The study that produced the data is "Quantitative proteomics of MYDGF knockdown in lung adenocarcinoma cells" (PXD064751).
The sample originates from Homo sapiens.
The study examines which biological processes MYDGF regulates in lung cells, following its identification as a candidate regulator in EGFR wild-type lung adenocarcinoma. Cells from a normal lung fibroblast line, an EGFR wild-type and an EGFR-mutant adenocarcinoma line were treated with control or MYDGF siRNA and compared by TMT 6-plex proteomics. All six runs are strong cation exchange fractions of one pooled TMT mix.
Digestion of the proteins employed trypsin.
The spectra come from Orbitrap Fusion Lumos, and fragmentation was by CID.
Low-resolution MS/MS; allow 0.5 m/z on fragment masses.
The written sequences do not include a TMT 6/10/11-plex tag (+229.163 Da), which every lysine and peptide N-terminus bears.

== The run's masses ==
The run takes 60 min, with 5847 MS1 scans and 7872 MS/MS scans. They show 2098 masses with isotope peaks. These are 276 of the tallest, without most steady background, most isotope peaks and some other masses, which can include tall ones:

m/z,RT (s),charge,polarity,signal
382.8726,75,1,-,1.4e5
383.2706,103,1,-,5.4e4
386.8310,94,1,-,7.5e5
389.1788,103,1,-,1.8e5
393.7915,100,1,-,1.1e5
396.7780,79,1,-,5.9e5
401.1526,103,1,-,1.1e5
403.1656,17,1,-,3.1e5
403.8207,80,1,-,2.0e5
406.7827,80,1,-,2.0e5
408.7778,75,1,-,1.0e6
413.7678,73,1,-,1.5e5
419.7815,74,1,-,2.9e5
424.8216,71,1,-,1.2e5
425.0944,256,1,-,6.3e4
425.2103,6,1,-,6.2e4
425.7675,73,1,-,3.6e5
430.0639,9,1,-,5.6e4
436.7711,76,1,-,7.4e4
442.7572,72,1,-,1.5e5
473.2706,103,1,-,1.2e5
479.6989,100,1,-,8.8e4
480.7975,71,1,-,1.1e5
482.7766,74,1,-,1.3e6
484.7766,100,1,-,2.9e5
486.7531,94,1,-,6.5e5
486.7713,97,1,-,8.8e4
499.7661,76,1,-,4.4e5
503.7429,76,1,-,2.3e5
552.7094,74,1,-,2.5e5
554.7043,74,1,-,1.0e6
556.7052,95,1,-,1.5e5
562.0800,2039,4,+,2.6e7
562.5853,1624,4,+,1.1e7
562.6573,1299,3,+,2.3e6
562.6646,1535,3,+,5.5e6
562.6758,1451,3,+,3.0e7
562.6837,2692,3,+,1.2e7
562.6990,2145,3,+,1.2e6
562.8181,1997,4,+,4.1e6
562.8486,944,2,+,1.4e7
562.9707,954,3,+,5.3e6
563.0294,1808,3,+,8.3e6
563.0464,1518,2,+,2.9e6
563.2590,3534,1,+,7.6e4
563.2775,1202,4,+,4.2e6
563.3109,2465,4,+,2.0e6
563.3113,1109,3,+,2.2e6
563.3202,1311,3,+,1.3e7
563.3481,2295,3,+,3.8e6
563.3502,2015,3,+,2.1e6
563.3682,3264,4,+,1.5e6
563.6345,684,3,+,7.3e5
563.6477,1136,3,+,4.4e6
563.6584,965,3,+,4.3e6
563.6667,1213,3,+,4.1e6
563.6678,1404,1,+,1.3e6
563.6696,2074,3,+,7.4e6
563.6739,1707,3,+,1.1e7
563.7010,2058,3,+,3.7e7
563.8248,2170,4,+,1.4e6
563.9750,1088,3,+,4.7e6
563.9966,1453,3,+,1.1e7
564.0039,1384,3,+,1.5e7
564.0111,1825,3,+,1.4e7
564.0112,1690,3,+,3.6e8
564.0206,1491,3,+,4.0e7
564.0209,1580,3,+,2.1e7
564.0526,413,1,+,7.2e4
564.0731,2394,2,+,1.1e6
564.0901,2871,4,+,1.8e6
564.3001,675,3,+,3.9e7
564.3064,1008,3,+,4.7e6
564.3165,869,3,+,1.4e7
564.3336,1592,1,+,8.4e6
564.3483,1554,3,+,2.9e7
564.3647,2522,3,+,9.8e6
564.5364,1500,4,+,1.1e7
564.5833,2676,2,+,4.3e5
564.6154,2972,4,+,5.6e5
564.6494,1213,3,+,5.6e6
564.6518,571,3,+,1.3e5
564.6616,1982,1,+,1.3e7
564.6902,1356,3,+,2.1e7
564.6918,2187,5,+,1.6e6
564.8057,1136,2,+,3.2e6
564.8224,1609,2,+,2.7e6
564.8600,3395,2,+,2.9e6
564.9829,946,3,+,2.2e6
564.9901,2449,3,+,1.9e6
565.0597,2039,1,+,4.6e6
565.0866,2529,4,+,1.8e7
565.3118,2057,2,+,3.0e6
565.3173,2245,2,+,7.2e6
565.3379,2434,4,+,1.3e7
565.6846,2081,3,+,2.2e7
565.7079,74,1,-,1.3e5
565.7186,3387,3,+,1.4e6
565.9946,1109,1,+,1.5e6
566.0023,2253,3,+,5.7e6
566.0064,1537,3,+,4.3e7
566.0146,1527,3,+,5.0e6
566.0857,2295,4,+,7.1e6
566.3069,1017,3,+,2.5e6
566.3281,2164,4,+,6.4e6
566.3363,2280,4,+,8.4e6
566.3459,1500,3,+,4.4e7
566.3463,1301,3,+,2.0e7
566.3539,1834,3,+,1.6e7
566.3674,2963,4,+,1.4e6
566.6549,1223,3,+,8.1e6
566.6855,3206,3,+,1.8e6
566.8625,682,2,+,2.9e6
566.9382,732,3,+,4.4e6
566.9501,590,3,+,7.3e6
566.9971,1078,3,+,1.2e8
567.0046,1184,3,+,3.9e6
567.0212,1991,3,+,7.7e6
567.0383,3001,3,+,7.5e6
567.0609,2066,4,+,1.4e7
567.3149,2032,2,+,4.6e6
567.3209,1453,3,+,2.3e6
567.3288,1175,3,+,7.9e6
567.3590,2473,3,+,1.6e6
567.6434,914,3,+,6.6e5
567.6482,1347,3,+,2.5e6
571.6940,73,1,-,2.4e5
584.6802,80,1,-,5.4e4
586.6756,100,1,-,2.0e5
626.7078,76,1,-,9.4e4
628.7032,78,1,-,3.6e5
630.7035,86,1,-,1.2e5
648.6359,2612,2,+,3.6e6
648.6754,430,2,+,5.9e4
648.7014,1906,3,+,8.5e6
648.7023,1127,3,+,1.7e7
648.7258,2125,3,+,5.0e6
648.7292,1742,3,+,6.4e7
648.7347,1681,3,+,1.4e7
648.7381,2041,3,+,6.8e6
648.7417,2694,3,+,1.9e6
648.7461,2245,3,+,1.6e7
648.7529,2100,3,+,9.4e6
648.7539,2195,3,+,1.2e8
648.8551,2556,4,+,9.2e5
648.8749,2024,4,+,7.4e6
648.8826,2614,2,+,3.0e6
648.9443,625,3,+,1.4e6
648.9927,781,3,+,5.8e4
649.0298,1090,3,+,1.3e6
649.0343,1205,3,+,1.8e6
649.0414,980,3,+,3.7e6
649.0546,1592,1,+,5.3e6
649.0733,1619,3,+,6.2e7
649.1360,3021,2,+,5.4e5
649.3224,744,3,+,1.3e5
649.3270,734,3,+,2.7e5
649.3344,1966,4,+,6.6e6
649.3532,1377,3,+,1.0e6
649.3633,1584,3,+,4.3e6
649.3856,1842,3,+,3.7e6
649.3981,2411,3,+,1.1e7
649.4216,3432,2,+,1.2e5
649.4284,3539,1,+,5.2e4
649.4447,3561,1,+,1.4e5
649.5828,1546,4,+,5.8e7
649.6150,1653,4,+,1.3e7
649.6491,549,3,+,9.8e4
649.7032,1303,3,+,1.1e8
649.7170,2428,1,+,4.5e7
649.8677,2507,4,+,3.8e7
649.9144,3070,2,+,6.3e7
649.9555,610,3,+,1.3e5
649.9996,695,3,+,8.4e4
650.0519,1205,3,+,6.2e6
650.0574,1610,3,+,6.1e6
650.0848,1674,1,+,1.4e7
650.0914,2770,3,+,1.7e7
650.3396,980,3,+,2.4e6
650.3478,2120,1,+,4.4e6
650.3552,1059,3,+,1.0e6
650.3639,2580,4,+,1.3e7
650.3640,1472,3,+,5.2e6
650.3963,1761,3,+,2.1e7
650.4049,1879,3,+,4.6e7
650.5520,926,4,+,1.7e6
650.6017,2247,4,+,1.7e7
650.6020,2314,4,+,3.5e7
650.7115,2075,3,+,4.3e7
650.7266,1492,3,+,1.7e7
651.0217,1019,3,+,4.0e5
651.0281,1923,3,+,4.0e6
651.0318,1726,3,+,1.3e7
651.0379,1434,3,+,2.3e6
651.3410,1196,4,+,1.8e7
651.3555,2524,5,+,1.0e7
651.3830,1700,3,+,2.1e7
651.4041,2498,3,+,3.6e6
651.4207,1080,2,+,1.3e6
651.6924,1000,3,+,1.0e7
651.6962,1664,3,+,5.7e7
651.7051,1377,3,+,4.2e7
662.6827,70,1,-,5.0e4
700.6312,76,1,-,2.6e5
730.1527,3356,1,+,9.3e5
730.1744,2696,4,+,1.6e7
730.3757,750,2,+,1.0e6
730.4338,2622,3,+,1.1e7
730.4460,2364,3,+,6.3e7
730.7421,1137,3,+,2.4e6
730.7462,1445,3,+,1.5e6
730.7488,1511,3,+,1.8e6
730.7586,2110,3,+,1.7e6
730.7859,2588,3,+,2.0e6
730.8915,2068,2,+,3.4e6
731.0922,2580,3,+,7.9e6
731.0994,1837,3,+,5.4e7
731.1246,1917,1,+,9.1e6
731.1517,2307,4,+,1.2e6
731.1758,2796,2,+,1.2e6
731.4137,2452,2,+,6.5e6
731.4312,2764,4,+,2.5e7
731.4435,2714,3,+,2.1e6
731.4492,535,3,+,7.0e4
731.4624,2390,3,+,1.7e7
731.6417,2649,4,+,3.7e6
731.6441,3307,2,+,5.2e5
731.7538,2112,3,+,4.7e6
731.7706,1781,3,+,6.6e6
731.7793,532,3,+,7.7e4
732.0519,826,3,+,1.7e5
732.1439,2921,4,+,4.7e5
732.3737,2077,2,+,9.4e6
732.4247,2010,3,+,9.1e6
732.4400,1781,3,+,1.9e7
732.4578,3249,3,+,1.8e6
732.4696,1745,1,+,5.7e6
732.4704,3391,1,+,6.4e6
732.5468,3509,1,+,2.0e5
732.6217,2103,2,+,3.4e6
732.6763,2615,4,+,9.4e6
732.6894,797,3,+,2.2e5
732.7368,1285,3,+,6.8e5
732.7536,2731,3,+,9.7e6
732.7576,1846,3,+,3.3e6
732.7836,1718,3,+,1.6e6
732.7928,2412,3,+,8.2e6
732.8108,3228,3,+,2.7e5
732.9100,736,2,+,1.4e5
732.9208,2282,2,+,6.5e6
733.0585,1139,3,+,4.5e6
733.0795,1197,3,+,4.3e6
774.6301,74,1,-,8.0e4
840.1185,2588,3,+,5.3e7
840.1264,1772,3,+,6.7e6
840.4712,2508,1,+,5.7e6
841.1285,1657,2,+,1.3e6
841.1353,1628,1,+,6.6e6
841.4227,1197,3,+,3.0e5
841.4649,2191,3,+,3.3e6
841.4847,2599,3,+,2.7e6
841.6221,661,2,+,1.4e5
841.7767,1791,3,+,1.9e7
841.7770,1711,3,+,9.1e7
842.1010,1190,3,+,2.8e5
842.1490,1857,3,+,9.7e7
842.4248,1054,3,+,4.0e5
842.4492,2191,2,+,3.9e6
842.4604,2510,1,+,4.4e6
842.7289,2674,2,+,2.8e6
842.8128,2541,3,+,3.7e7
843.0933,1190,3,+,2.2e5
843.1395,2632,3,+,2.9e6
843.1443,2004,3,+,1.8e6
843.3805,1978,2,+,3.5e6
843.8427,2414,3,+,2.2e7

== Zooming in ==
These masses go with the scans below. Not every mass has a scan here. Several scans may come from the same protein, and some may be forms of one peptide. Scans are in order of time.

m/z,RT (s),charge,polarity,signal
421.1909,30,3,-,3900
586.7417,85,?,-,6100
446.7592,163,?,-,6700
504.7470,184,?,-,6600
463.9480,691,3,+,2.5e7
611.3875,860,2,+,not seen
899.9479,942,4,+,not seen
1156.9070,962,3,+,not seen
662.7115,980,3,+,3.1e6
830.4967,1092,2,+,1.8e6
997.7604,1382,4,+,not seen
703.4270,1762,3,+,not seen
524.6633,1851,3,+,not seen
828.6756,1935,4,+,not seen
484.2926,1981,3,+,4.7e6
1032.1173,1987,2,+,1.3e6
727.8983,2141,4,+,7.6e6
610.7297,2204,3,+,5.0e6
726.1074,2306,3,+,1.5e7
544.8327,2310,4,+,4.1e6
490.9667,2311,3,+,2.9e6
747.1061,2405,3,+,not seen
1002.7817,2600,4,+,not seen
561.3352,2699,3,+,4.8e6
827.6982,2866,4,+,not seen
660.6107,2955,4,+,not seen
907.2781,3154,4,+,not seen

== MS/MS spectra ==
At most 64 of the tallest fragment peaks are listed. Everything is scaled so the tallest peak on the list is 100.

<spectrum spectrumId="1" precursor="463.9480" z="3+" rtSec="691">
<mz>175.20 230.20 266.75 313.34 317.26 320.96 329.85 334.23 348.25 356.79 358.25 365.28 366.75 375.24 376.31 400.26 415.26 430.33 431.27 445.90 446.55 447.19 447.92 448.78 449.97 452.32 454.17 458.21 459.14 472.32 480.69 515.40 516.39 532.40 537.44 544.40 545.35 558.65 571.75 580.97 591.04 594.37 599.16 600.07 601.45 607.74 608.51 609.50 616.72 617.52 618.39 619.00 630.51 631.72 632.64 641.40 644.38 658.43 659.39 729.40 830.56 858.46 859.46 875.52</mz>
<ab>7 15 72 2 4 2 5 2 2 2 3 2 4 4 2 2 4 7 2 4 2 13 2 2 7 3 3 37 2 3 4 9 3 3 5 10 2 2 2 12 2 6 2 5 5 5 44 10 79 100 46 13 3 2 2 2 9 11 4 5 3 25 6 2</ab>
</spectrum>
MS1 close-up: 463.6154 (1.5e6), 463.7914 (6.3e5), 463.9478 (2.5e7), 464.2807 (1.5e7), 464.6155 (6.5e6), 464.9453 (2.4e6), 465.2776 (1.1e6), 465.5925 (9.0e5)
Fragment assignments: y1 (175.20), y2 (532.40), y2^2+ (266.75), y4^2+ (366.75), y7^2+ (537.44), b1 (317.26), b2 (430.33), b3 (544.40), b4 (658.43), b5 (729.40), b6 (858.46), b7^2+ (608.51), y2-NH3 (515.40), y3-NH3 (644.38), parent-H2O^3+ (458.21), b2 13C (431.27), b3 13C (545.35), b4 13C (659.39), b6 13C (859.46)
Proposed peptide: SINNAEKR
Estimated confidence: 99%

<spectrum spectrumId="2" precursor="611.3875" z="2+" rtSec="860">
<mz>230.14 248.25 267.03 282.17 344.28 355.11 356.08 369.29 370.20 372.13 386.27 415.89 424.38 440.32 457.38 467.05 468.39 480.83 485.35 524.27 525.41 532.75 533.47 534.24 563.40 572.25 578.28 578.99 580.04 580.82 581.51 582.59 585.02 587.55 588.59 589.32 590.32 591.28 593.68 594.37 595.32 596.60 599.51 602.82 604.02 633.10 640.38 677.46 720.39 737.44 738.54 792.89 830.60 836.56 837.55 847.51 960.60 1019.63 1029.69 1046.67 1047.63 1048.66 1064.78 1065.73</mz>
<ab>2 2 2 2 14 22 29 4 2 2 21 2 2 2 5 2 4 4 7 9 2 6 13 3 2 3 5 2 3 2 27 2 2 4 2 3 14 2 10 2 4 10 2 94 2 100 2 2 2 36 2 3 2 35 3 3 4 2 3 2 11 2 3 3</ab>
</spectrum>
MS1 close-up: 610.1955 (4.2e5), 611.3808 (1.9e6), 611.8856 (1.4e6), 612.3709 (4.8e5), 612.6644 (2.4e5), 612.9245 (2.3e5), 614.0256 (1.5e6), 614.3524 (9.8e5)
Fragment assignments: y7 (737.44), y7^2+ (369.29), y8 (836.56), b1 (386.27), b2 (485.35), b6 (847.51), b7 (960.60), b8 (1047.63), b8^2+ (524.27), b2-NH3 (468.39), b6-NH3 (830.60), b8-H2O (1029.69), a2 (457.38), parent-H2O^2+ (602.82), y7 13C (738.54), y8 13C (837.55), b8 13C (1048.66)
Proposed peptide: RVPPPALSR
Estimated confidence: 98%

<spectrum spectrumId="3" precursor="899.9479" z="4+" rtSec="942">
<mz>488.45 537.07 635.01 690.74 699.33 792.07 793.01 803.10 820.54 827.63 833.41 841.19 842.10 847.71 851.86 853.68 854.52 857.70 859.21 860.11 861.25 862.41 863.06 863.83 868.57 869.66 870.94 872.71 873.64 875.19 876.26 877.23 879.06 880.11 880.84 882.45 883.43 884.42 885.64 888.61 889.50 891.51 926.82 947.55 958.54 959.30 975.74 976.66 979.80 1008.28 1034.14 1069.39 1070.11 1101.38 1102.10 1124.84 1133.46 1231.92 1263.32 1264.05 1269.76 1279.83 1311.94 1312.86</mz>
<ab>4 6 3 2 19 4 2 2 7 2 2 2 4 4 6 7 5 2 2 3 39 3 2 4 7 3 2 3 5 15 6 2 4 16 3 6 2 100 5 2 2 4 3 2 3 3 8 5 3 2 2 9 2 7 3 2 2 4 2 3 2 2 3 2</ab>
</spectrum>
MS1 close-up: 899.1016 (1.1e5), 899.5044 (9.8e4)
Fragment assignments: y16^2+ (820.54), y17^2+ (884.42), y24^2+ (1263.32), y25^3+ (875.19), b5 (861.25), b6 (975.74), b10^2+ or y13^2+ (699.33), b5 13C (862.41), b6 13C (976.66)
Proposed peptide: RPQYSNPPVQGEVM(+15.99)EGADNQGAGEQGRPVRQ
Estimated confidence: 50%
Alternatives: something else (confidence 50%)

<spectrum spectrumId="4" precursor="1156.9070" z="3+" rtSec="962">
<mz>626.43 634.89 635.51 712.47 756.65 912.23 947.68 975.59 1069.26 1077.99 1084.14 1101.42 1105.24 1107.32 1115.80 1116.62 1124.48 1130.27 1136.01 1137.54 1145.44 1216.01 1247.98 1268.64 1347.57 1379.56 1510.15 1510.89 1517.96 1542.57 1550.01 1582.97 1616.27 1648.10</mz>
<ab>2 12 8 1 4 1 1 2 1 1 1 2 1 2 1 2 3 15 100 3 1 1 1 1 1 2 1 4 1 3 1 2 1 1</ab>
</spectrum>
Fragment assignments: y29^2+ (1542.57), b6 (975.59), y11-NH3 (1137.54), b9^2+ or y12^2+ (634.89)
Proposed peptide: RPQYSNPPVQGEVM(+15.99)EGADNQGAGEQGRPVR
Estimated confidence: 90%

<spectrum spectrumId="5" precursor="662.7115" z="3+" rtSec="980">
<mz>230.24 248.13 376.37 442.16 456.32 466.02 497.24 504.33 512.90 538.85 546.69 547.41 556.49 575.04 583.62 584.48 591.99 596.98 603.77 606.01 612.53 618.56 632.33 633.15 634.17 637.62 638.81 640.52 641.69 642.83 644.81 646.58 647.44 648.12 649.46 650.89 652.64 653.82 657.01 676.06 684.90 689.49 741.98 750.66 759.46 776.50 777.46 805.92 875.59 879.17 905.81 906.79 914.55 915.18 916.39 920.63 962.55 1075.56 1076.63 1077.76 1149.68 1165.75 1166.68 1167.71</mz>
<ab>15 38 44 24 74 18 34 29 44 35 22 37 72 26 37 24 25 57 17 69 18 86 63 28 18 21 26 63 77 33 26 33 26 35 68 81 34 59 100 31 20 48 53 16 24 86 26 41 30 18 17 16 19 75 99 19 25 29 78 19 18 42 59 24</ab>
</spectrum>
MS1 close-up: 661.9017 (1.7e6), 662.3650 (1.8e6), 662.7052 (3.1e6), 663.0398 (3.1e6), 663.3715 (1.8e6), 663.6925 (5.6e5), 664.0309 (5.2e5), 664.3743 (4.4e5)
Fragment assignments: y1 (376.37), y2 (504.33), y3 (618.56), y4 (689.49), y5 (776.50), y6 (875.59), y7 (962.55), y8 (1075.56), b6^2+ (456.32), b7^2+ (512.90), b8^2+ (556.49), b9^2+ (606.01), b10^2+ (649.46), b11^2+ (684.90), b12^2+ (741.98), b13^2+ (805.92), y5-NH3 (759.46), parent-H2O^3+ (657.01), y5 13C (777.46)
Proposed peptide: ARNPNELSVSANQK
Estimated confidence: 99%

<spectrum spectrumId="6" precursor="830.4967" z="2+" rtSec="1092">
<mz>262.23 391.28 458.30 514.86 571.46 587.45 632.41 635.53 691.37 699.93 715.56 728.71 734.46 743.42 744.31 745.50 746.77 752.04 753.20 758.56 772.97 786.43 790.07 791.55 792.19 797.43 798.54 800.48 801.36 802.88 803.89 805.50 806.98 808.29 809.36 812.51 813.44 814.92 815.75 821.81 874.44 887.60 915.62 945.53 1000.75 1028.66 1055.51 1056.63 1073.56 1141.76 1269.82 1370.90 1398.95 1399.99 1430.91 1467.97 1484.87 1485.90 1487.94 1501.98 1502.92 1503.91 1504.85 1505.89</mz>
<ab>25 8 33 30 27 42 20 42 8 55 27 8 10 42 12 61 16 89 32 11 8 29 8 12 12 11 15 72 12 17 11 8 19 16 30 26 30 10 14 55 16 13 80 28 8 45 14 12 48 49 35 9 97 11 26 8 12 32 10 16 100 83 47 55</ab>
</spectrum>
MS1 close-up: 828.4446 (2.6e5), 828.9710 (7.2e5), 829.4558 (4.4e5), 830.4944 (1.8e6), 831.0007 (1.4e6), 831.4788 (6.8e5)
Fragment assignments: y2 (262.23), y3 (391.28), y5 (632.41), y6 (745.50), y7 (874.44), y8 (945.53), y9 (1073.56), b1 (587.45), b2 (715.56), b3 (786.43), b4 (915.62), b5 (1028.66), b5^2+ (514.86), b6 (1141.76), b6^2+ (571.46), b7 (1269.82), b7^2+ (635.53), b8 (1398.95), b8^2+ (699.93), b9 (1485.90), b9^2+ (743.42), y9-H2O (1055.51), b9-H2O (1467.97), a3 (758.56), a4 (887.60), a8 (1370.90), parent-H2O^2+ (821.81), y9-H2O 13C (1056.63), b8 13C (1399.99)
Proposed peptide: KQAEILQESR
Estimated confidence: 99%

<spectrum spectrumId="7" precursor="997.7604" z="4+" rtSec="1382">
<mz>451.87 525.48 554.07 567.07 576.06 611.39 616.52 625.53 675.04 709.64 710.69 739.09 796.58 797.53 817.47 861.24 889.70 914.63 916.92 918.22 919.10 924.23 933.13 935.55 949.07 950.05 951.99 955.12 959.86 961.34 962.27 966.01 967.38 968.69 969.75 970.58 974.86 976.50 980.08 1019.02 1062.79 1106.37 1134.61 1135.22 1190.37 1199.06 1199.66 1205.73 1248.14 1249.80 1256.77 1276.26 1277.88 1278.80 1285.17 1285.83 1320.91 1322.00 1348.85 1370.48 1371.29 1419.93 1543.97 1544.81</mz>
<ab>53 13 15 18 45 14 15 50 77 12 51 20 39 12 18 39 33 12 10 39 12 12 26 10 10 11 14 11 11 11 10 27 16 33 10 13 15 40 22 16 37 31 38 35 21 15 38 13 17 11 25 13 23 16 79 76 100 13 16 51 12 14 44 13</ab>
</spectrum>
Fragment assignments: y9 (817.47), y12^2+ (709.64), y17^2+ (918.22), y18^2+ (968.69), y19^2+ (1019.02), y20^2+ (1062.79), y23^2+ (1199.06), y24^2+ (1256.77), y25^2+ (1285.17), y26^2+ (1320.91), y27^2+ (1370.48), y30^2+ (1543.97), b4^2+ (451.87), b5^2+ (525.48), b7 (1249.80), b7^2+ (625.53), b8 (1348.85), b8^2+ (675.04), b9^2+ (710.69), b10^2+ (739.09), b11^2+ (796.58), b14^2+ (933.13), b15^2+ (976.50), y25-H2O^2+ (1276.26), b6^2+ or y6 (576.06), b12^2+ or y15^2+ (861.24), b13^2+ or y16^2+ (889.70), y21^2+ or b18^2+ (1106.37), y22^2+ or b19^2+ (1134.61), y28^2+ or b9 (1419.93)
Proposed peptide: EKADFTVVAGDEGSSTTGGSSEENKGPSGSAVSR
Estimated confidence: 98%

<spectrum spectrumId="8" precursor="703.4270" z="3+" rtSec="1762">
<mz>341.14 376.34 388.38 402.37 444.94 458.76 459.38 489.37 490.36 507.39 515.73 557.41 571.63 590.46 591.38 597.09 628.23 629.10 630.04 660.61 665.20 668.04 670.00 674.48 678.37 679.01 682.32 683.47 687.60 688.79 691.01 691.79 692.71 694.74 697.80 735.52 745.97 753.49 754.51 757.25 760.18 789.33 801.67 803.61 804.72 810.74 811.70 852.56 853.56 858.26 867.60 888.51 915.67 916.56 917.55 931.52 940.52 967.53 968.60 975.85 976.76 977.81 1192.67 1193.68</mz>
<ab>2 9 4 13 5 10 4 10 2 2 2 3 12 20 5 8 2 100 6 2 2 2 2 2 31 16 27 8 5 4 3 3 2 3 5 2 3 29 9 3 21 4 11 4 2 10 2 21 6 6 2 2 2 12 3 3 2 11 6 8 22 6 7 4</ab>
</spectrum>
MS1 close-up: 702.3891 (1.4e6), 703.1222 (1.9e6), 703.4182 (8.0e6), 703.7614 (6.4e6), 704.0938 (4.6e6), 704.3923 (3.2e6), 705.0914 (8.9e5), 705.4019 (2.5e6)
Fragment assignments: y1 (376.34), y2 (489.37), y3 (590.46), y4 (753.49), y5 (852.56), y6 (967.53), y8 (1192.67), y8^2+ (597.09), b2 (674.48), b3 (803.61), b3^2+ (402.37), b4 (916.56), b4^2+ (458.76), b6^2+ (571.63), b7^2+ (629.10), b8^2+ (678.37), b9^2+ (760.18), b10^2+ (810.74), b10-H2O^2+ (801.67), y2 13C (490.36), y3 13C (591.38), y4 13C (754.51), b3 13C (804.72), y5 13C (853.56), b4 13C (917.55), y6 13C (968.60), y8 13C (1193.68)
Proposed peptide: KSELPQDVYTIK
Estimated confidence: 99%

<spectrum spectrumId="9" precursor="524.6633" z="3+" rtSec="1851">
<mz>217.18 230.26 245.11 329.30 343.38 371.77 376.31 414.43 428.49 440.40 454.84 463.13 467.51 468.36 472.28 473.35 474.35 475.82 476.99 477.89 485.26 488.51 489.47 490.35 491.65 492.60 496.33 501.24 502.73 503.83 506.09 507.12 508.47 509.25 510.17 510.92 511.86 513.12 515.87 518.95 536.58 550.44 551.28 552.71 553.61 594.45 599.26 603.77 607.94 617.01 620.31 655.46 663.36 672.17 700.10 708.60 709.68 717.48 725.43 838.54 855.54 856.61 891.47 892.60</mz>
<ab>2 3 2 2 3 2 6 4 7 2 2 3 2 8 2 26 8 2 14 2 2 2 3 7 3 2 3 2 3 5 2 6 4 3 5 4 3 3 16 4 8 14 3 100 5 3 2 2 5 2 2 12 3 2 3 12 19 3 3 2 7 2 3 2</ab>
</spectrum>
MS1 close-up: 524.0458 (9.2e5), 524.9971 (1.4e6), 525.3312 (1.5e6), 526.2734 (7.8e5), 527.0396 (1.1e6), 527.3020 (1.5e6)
Fragment assignments: y1 (376.31), y2 (473.35), y4 (717.48), b5^2+ (371.77), b6 (855.54), b6^2+ (428.49), b7^2+ (476.99), b8^2+ (550.44), y2 13C (474.35), b6 13C (856.61)
Proposed peptide: LRGEGLPFPK
Estimated confidence: 99%

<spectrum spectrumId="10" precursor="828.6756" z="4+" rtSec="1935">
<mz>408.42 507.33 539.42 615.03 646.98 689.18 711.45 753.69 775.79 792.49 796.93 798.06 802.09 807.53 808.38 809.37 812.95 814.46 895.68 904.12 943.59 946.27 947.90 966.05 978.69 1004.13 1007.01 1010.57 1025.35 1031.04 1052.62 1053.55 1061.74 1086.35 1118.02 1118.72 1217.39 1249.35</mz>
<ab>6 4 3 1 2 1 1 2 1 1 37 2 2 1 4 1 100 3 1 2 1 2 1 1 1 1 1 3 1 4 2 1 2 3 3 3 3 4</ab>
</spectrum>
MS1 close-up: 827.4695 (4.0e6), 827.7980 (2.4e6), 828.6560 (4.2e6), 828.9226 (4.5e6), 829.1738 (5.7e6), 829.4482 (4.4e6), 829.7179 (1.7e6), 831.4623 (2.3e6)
Fragment assignments: y14^2+ (904.12), y17^2+ (1118.02), y19^2+ (1249.35), b3^2+ (408.42), b5^2+ (539.42), b12^2+ (1010.57), y16-H2O^2+ (1052.62)
Proposed peptide: IKDM(+15.99)DLWEQQEEERITTM(+15.99)QLER
Estimated confidence: 90%

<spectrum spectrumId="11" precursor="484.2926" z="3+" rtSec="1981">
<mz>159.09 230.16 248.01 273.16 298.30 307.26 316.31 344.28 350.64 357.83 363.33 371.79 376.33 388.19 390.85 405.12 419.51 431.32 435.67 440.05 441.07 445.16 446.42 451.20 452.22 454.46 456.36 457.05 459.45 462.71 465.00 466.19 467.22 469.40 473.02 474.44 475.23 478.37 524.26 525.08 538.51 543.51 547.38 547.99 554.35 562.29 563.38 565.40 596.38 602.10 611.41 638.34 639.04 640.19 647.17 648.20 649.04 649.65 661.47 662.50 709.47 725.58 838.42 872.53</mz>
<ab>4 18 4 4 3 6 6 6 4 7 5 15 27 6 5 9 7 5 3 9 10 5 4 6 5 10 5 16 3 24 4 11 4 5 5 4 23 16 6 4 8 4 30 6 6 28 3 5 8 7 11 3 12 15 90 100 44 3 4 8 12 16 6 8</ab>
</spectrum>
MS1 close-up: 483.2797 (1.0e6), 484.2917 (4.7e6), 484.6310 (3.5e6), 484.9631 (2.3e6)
Fragment assignments: y1 (376.33), y2 (562.29), y3 (709.47), y4 (838.42), y6^2+ (554.35), b1 (344.28), b2 (457.05), b4^2+ (371.79), b6^2+ (538.51), b3-NH3 (596.38), a1 (316.31), parent-H2O^3+ (478.37), Imm-W (159.09), y2 13C (563.38)
Proposed peptide: NLREFWK
Estimated confidence: 98%

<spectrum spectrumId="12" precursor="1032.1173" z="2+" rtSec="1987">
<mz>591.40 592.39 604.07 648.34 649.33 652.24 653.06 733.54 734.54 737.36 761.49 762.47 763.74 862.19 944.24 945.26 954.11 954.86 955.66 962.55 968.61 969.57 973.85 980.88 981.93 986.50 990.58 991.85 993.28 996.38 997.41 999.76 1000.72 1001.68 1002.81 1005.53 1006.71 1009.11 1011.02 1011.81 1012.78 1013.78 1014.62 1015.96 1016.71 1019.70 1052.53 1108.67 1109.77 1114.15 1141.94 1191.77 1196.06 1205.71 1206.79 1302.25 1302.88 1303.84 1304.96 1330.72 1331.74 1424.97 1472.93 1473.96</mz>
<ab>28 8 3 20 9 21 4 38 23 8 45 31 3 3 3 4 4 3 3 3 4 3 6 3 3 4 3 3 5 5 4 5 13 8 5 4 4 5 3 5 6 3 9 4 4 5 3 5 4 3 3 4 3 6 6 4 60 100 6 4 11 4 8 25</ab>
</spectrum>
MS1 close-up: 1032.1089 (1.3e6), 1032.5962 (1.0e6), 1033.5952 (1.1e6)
Fragment assignments: y2 (733.54), y4 (1011.81), y5 (1108.67), y6 (1205.71), y7 (1302.88), y7^2+ (652.24), y9 (1472.93), y9^2+ (737.36), b3 (591.40), b4 (648.34), b5 (761.49), b7 (955.66), b10 (1330.72), b3 13C (592.39), b4 13C (649.33), y2 13C (734.54), y5 13C (1109.77)
Proposed peptide: VFDGIPPPYDKK
Estimated confidence: 99%

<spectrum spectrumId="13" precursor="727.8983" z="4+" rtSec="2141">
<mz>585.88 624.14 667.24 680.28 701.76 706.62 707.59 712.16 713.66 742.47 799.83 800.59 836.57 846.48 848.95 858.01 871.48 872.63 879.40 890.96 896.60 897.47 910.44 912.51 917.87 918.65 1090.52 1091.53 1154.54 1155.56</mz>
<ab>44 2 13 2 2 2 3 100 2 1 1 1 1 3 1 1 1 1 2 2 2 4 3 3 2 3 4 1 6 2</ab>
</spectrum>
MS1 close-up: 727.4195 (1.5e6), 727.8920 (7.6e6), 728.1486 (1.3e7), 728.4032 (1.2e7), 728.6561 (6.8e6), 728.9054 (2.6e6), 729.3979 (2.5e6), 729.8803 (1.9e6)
Fragment assignments: y12^3+ (585.88), y13^3+ (624.14), y14^3+ (667.24), b6 (910.44), b8 (1154.54), b10^2+ (712.16), b8 13C (1155.56)
Proposed peptide: AFM(+15.99)VTDEDIRKQEELVQQVR
Estimated confidence: 99%

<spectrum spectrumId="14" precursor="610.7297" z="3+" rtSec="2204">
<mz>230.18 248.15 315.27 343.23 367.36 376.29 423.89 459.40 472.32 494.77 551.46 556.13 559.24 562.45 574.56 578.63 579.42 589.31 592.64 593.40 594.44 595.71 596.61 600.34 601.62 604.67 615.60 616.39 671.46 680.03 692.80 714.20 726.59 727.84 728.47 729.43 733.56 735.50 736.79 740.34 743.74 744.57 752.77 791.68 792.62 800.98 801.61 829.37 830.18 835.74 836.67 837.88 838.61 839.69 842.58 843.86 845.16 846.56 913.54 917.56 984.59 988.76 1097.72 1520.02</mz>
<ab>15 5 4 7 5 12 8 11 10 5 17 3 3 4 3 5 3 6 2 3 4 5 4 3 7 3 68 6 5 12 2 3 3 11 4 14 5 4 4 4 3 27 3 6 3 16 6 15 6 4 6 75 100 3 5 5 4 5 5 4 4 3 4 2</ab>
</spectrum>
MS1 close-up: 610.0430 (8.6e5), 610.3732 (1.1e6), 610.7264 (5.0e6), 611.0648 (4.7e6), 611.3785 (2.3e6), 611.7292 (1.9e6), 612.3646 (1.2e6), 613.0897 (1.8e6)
Fragment assignments: y1 (376.29), y2 (733.56), y2^2+ (367.36), y3 (846.56), y3^2+ (423.89), y4 (917.56), y4^2+ (459.40), y5 (988.76), y5^2+ (494.77), y6^2+ (551.46), y7^2+ (615.60), y8^2+ (680.03), y9^2+ (744.57), b1 (343.23), b2 (472.32), b3 (600.34), b4 (729.43), b5 (842.58), b6 (913.54), b7 (984.59), b8 (1097.72), b9^2+ (727.84), a1 (315.27)
Proposed peptide: IEQELAAIKK
Estimated confidence: 99%

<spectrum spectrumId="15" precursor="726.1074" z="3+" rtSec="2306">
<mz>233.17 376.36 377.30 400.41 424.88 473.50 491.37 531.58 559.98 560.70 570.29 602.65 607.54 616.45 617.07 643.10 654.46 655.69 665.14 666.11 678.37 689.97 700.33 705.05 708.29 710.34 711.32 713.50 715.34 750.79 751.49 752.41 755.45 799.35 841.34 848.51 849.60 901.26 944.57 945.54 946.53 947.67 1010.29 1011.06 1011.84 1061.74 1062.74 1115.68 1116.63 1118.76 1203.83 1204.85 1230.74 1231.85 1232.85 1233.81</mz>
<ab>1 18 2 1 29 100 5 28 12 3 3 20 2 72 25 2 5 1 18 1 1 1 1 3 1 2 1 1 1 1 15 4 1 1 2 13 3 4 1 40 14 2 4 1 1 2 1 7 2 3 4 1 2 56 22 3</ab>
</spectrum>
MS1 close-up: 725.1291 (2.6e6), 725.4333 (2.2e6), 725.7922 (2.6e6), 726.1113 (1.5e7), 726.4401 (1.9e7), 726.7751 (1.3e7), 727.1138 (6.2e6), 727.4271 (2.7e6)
Fragment assignments: y1 (376.36), y2 (491.37), y3 (654.46), y4 (751.49), y5 (848.51), y5^2+ (424.88), y6 (945.54), y6^2+ (473.50), y8 (1115.68), y9 (1230.74), b5 (1061.74), b5^2+ (531.58), b6 (1118.76), b6^2+ (559.98), b7 (1231.85), b8^2+ (665.14), b12^2+ (901.26), y1 13C (377.30), y4 13C (752.41), y5 13C (849.60), y6 13C (946.53), b5 13C (1062.74), y8 13C (1116.63), b7 13C (1232.85)
Proposed peptide: LKVFDGIPPPYDK
Estimated confidence: 99%

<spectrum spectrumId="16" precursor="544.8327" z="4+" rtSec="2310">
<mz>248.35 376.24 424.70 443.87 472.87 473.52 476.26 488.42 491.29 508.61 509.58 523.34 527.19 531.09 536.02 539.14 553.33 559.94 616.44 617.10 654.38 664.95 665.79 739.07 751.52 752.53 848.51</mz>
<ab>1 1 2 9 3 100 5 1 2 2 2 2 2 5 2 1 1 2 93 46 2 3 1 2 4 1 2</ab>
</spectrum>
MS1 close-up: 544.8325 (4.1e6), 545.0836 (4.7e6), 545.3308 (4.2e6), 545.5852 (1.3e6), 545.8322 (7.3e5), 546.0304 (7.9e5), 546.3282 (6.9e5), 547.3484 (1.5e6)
The same neutral mass as scan 15, at another charge and at about the same time. Recurring here: that scan's b8^2+, y2, y3, y4, y5, y5^2+ and y6^2+.
Fragment assignments: y2 (491.29), y3 (654.38), y4 (751.52), y5 (848.51), y5^2+ (424.70), y6^2+ (473.52), b7^2+ (616.44), b8^2+ (664.95), b8^3+ (443.87), y4 13C (752.53)
Proposed peptide: LKVFDGIPPPYDK
Estimated confidence: 99%

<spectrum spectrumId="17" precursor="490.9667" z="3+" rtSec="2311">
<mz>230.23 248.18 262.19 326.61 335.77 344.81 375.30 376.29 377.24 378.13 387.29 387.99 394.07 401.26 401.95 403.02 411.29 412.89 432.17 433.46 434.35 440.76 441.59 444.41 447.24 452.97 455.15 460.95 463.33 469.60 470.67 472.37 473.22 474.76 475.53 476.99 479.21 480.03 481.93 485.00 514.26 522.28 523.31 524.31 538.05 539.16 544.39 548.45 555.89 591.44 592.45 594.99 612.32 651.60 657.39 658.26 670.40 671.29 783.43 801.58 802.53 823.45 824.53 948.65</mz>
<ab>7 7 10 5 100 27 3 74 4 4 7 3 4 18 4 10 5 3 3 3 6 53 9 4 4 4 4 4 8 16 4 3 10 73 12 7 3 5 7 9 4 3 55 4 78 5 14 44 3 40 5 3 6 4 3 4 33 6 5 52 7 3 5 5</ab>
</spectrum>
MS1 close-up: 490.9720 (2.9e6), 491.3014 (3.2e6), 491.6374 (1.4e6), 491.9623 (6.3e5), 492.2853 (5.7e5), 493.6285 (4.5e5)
Fragment assignments: y1 (376.29), y2 (523.31), y2^2+ (262.19), y3 (670.40), y4 (783.43), y5^2+ (440.76), y6^2+ (514.26), b2 (444.41), b3 (591.44), b4^2+ (344.81), b5 (801.58), b5^2+ (401.26), b6 (948.65), b6^2+ (474.76), b7^2+ (548.45), b4-H2O^2+ or y3^2+ (335.77), parent-H2O^3+ (485.00), y1 13C (377.24), y2 13C (524.31), b3 13C (592.45), y3 13C (671.29), b5 13C (802.53)
Proposed peptide: TIFPLFM(+15.99)K
Estimated confidence: 99%

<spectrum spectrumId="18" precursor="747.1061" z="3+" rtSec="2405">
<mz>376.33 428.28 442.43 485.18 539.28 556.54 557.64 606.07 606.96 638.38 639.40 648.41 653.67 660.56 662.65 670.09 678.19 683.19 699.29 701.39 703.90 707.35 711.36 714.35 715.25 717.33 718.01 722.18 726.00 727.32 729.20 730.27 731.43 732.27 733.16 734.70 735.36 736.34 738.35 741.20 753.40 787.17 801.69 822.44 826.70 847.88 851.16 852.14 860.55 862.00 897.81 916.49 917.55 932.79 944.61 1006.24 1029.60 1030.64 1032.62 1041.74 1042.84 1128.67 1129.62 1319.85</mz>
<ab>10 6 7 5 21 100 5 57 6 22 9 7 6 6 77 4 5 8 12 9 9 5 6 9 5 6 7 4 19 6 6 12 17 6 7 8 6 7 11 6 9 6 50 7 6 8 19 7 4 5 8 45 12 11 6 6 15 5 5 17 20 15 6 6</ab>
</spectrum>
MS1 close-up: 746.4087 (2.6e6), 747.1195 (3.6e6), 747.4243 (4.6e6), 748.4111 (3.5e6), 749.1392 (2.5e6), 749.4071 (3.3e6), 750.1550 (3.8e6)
Fragment assignments: y1 (376.33), y2 (539.28), y3 (638.38), y4 (753.40), y5 (916.49), y6 (1029.60), y7 (1128.67), y10^2+ (714.35), b4^2+ (442.43), b6^2+ (556.54), b7^2+ (606.07), b8^2+ (662.65), b10^2+ (801.69), b11^2+ (851.16), b12^2+ (932.79), y3 13C (639.40), y5 13C (917.55), y6 13C (1030.64), y7 13C (1129.62)
Proposed peptide: KQPALDVLYDVM(+31.99)K
Estimated confidence: 90%

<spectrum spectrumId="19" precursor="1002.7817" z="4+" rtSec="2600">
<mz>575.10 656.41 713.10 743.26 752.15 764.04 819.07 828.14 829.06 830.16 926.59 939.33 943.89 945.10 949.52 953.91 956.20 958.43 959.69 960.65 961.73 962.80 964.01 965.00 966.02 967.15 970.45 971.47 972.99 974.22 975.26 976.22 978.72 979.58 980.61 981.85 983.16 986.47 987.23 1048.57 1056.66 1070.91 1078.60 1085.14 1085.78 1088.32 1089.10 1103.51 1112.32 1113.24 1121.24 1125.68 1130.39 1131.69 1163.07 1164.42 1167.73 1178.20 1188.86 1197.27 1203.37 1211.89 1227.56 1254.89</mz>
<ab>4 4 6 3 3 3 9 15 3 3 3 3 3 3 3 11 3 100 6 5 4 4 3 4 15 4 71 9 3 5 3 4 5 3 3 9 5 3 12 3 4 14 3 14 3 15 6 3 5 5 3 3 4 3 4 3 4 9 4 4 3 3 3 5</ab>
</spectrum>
Fragment assignments: -
Proposed peptide: no reliable match

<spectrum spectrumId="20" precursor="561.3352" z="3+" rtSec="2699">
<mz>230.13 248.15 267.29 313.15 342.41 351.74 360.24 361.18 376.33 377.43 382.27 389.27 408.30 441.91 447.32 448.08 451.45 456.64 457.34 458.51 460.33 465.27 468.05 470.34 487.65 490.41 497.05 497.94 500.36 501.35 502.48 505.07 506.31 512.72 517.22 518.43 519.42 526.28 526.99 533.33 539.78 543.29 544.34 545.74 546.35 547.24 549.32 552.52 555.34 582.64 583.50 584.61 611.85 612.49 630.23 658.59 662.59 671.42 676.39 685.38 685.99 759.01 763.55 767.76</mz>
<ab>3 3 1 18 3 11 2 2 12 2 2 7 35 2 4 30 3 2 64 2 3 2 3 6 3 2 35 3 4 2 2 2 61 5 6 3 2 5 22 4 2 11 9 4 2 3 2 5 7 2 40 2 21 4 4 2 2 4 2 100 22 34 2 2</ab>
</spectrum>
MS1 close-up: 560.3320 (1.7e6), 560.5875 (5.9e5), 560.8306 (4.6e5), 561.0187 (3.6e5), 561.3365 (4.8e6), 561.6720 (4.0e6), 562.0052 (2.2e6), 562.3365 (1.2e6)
Fragment assignments: y2 (313.15), y3 (460.33), y4 (517.22), y5 (630.23), b6^2+ (526.99), b6^3+ (351.74), b7^2+ (583.50), b8^2+ (611.85), b8^3+ (408.30), b9^2+ (685.38), b9^3+ (457.34), b10^2+ (759.01), b10^3+ (506.31)
Proposed peptide: HTGGKILGFFF
Estimated confidence: 99%

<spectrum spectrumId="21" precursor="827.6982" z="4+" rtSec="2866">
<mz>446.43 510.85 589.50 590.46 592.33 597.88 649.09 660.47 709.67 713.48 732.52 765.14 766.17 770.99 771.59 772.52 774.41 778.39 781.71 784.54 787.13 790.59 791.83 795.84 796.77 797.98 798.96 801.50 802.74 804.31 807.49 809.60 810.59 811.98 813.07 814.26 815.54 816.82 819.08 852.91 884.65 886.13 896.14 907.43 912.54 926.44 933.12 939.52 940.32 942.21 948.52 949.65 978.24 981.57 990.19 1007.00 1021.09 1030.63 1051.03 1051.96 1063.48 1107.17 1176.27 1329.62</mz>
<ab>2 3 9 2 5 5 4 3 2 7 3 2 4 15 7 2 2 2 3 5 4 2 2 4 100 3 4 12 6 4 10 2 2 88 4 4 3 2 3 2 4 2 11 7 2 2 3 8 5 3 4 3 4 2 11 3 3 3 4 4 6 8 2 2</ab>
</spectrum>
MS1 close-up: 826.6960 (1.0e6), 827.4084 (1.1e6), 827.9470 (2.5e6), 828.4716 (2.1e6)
Fragment assignments: y9^2+ (770.99), y11^2+ (896.14), y12^2+ (939.52), y13^2+ (990.19), y15^2+ (1107.17), b3 (589.50), b5 (801.50), b6 (948.52), b9 (1329.62), b13^2+ (884.65), b14^2+ (942.21), b3 13C (590.46), b6 13C (949.65)
Proposed peptide: FVIPDFM(+15.99)SFTSHIDELYESAKK
Estimated confidence: 99%

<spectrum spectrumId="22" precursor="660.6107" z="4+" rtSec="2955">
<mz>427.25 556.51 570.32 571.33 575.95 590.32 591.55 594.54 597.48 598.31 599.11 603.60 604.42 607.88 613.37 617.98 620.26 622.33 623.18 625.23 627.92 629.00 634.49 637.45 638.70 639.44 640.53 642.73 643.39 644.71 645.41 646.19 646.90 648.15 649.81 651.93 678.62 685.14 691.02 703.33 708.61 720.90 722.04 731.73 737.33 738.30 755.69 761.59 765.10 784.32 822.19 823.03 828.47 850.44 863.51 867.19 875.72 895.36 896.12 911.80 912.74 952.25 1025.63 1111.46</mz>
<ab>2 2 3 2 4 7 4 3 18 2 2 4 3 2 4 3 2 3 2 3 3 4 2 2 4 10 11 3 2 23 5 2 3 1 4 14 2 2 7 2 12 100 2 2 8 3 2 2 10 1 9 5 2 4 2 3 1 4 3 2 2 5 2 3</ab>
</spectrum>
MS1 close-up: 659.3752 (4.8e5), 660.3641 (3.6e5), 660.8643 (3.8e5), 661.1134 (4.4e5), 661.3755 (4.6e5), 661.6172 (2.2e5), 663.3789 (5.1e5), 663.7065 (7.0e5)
Fragment assignments: y4 (590.32), y5 (737.33), y6 (850.44), y8 (1111.46), y8^2+ (556.51), b3 (570.32), b7^2+ (651.93), b8^2+ (708.61), b9^2+ (765.10), b10^2+ (822.19), b12^2+ (952.25), y5 13C (738.30)
Proposed peptide: QPDLFKDIINM(+15.99)LFYHDR
Estimated confidence: 99%

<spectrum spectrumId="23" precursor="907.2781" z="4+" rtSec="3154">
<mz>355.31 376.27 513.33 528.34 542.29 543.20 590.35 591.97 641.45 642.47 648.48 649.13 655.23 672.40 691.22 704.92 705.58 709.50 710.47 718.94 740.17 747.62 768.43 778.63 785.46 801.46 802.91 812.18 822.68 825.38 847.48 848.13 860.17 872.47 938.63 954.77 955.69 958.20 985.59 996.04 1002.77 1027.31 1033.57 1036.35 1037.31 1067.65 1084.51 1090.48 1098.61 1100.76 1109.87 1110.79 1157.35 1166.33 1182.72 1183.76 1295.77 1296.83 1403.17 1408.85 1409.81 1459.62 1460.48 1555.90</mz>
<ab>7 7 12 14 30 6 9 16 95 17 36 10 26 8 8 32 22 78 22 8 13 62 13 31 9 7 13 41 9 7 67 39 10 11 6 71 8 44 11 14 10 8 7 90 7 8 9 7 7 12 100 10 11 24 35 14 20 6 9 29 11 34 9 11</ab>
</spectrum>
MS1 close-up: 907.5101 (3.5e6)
Fragment assignments: y1 (376.27), y2 (513.33), y4 (709.50), y4^2+ (355.31), y5 (822.68), y6^2+ (590.35), y7^2+ (655.23), y8^2+ (718.94), y9^2+ (747.62), y10^2+ (812.18), y11^2+ (847.48), y13^2+ (954.77), y14^2+ (1036.35), y14^3+ (691.22), y15^2+ (1109.87), y15^3+ (740.17), y16^2+ (1166.33), y22^3+ (996.04), y23^3+ (1033.57), y25^3+ (1090.48), b3 (528.34), b4 (641.45), b7 (938.63), b8 (1067.65), b9 (1182.72), b9^2+ (591.97), b10 (1295.77), b10^2+ (648.48), b11 (1408.85), b11^2+ (704.92), b12 (1555.90), b12^2+ (778.63), b13^2+ (860.17), b16^2+ (1002.77), b21^2+ (1403.17), b22^2+ (1459.62), y14-H2O^2+ (1027.31), y15-H2O^2+ (1100.76), y16-H2O^2+ (1157.35), b15-H2O^2+ (958.20), b25^3+ or y25-H2O^3+ (1084.51), b4 13C (642.47), y4 13C (710.47), b9 13C (1183.76), b10 13C (1296.83), b11 13C (1409.81)
Proposed peptide: QGLLPSLEDLLFYTIAEGQEKIPVHK
Estimated confidence: 99%

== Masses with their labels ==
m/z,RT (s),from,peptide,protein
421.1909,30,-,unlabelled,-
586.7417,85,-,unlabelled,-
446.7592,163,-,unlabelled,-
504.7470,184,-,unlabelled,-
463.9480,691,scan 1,SINNAEKR,RPS15A
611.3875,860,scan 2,RVPPPALSR,EIF3A
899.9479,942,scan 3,RPQYSNPPVQGEVM(+15.99)EGADNQGAGEQGRPVRQ (uncertain),"YBX1, if the peptide is right"
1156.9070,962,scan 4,RPQYSNPPVQGEVM(+15.99)EGADNQGAGEQGRPVR,YBX1
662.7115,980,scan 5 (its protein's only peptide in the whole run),ARNPNELSVSANQK,DNMBP (rests on one peptide)
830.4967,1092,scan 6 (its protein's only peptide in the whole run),KQAEILQESR,TBCA (rests on one peptide)
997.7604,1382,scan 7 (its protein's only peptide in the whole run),EKADFTVVAGDEGSSTTGGSSEENKGPSGSAVSR,LIG3 (rests on one peptide)
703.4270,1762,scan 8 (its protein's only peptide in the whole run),KSELPQDVYTIK,PPP2R5D (rests on one peptide)
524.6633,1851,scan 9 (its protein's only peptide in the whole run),LRGEGLPFPK,DNAJB5 (rests on one peptide)
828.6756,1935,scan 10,IKDM(+15.99)DLWEQQEEERITTM(+15.99)QLER,EIF3A
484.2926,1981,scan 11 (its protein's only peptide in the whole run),NLREFWK,IVD (rests on one peptide)
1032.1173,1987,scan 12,VFDGIPPPYDKK,RPL13A (or a close relative)
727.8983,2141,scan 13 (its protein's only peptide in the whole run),AFM(+15.99)VTDEDIRKQEELVQQVR,MBD3 (rests on one peptide)
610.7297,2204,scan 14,IEQELAAIKK,COL12A1
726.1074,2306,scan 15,LKVFDGIPPPYDK,RPL13A (or a close relative)
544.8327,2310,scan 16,LKVFDGIPPPYDK,RPL13A (or a close relative)
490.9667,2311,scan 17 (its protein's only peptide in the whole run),TIFPLFM(+15.99)K,CTNNBL1 (rests on one peptide)
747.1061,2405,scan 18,KQPALDVLYDVM(+31.99)K,EIF3A
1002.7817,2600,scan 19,unlabelled,-
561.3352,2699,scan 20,HTGGKILGFFF,RPS15A
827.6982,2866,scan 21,FVIPDFM(+15.99)SFTSHIDELYESAKK,GLS
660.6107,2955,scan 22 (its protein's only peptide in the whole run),QPDLFKDIINM(+15.99)LFYHDR,PYGL (rests on one peptide)
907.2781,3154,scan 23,QGLLPSLEDLLFYTIAEGQEKIPVHK,GLS

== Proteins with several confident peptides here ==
- Scans 1 and 20: 2 peptides of Small ribosomal subunit protein uS8 (RPS15A, P62244). These scans cover residues 13-20 and 120-130 of its 130 residues.
- Scans 2, 10 and 18: 3 peptides of Eukaryotic translation initiation factor 3 subunit A (EIF3A, Q14152). These scans cover residues 24-36, 719-740 and 1329-1337 of its 1382 residues.
- Scans 12, 15 and 16: 2 peptides of Large ribosomal subunit protein uL13 (RPL13A, P40429). These scans cover residues 102-115 of its 203 residues. Each could also come from a close relative.
- Scans 21 and 23: 2 peptides of Glutaminase kidney isoform, mitochondrial (GLS, O94925). These scans cover residues 133-158 and 219-240 of its 669 residues.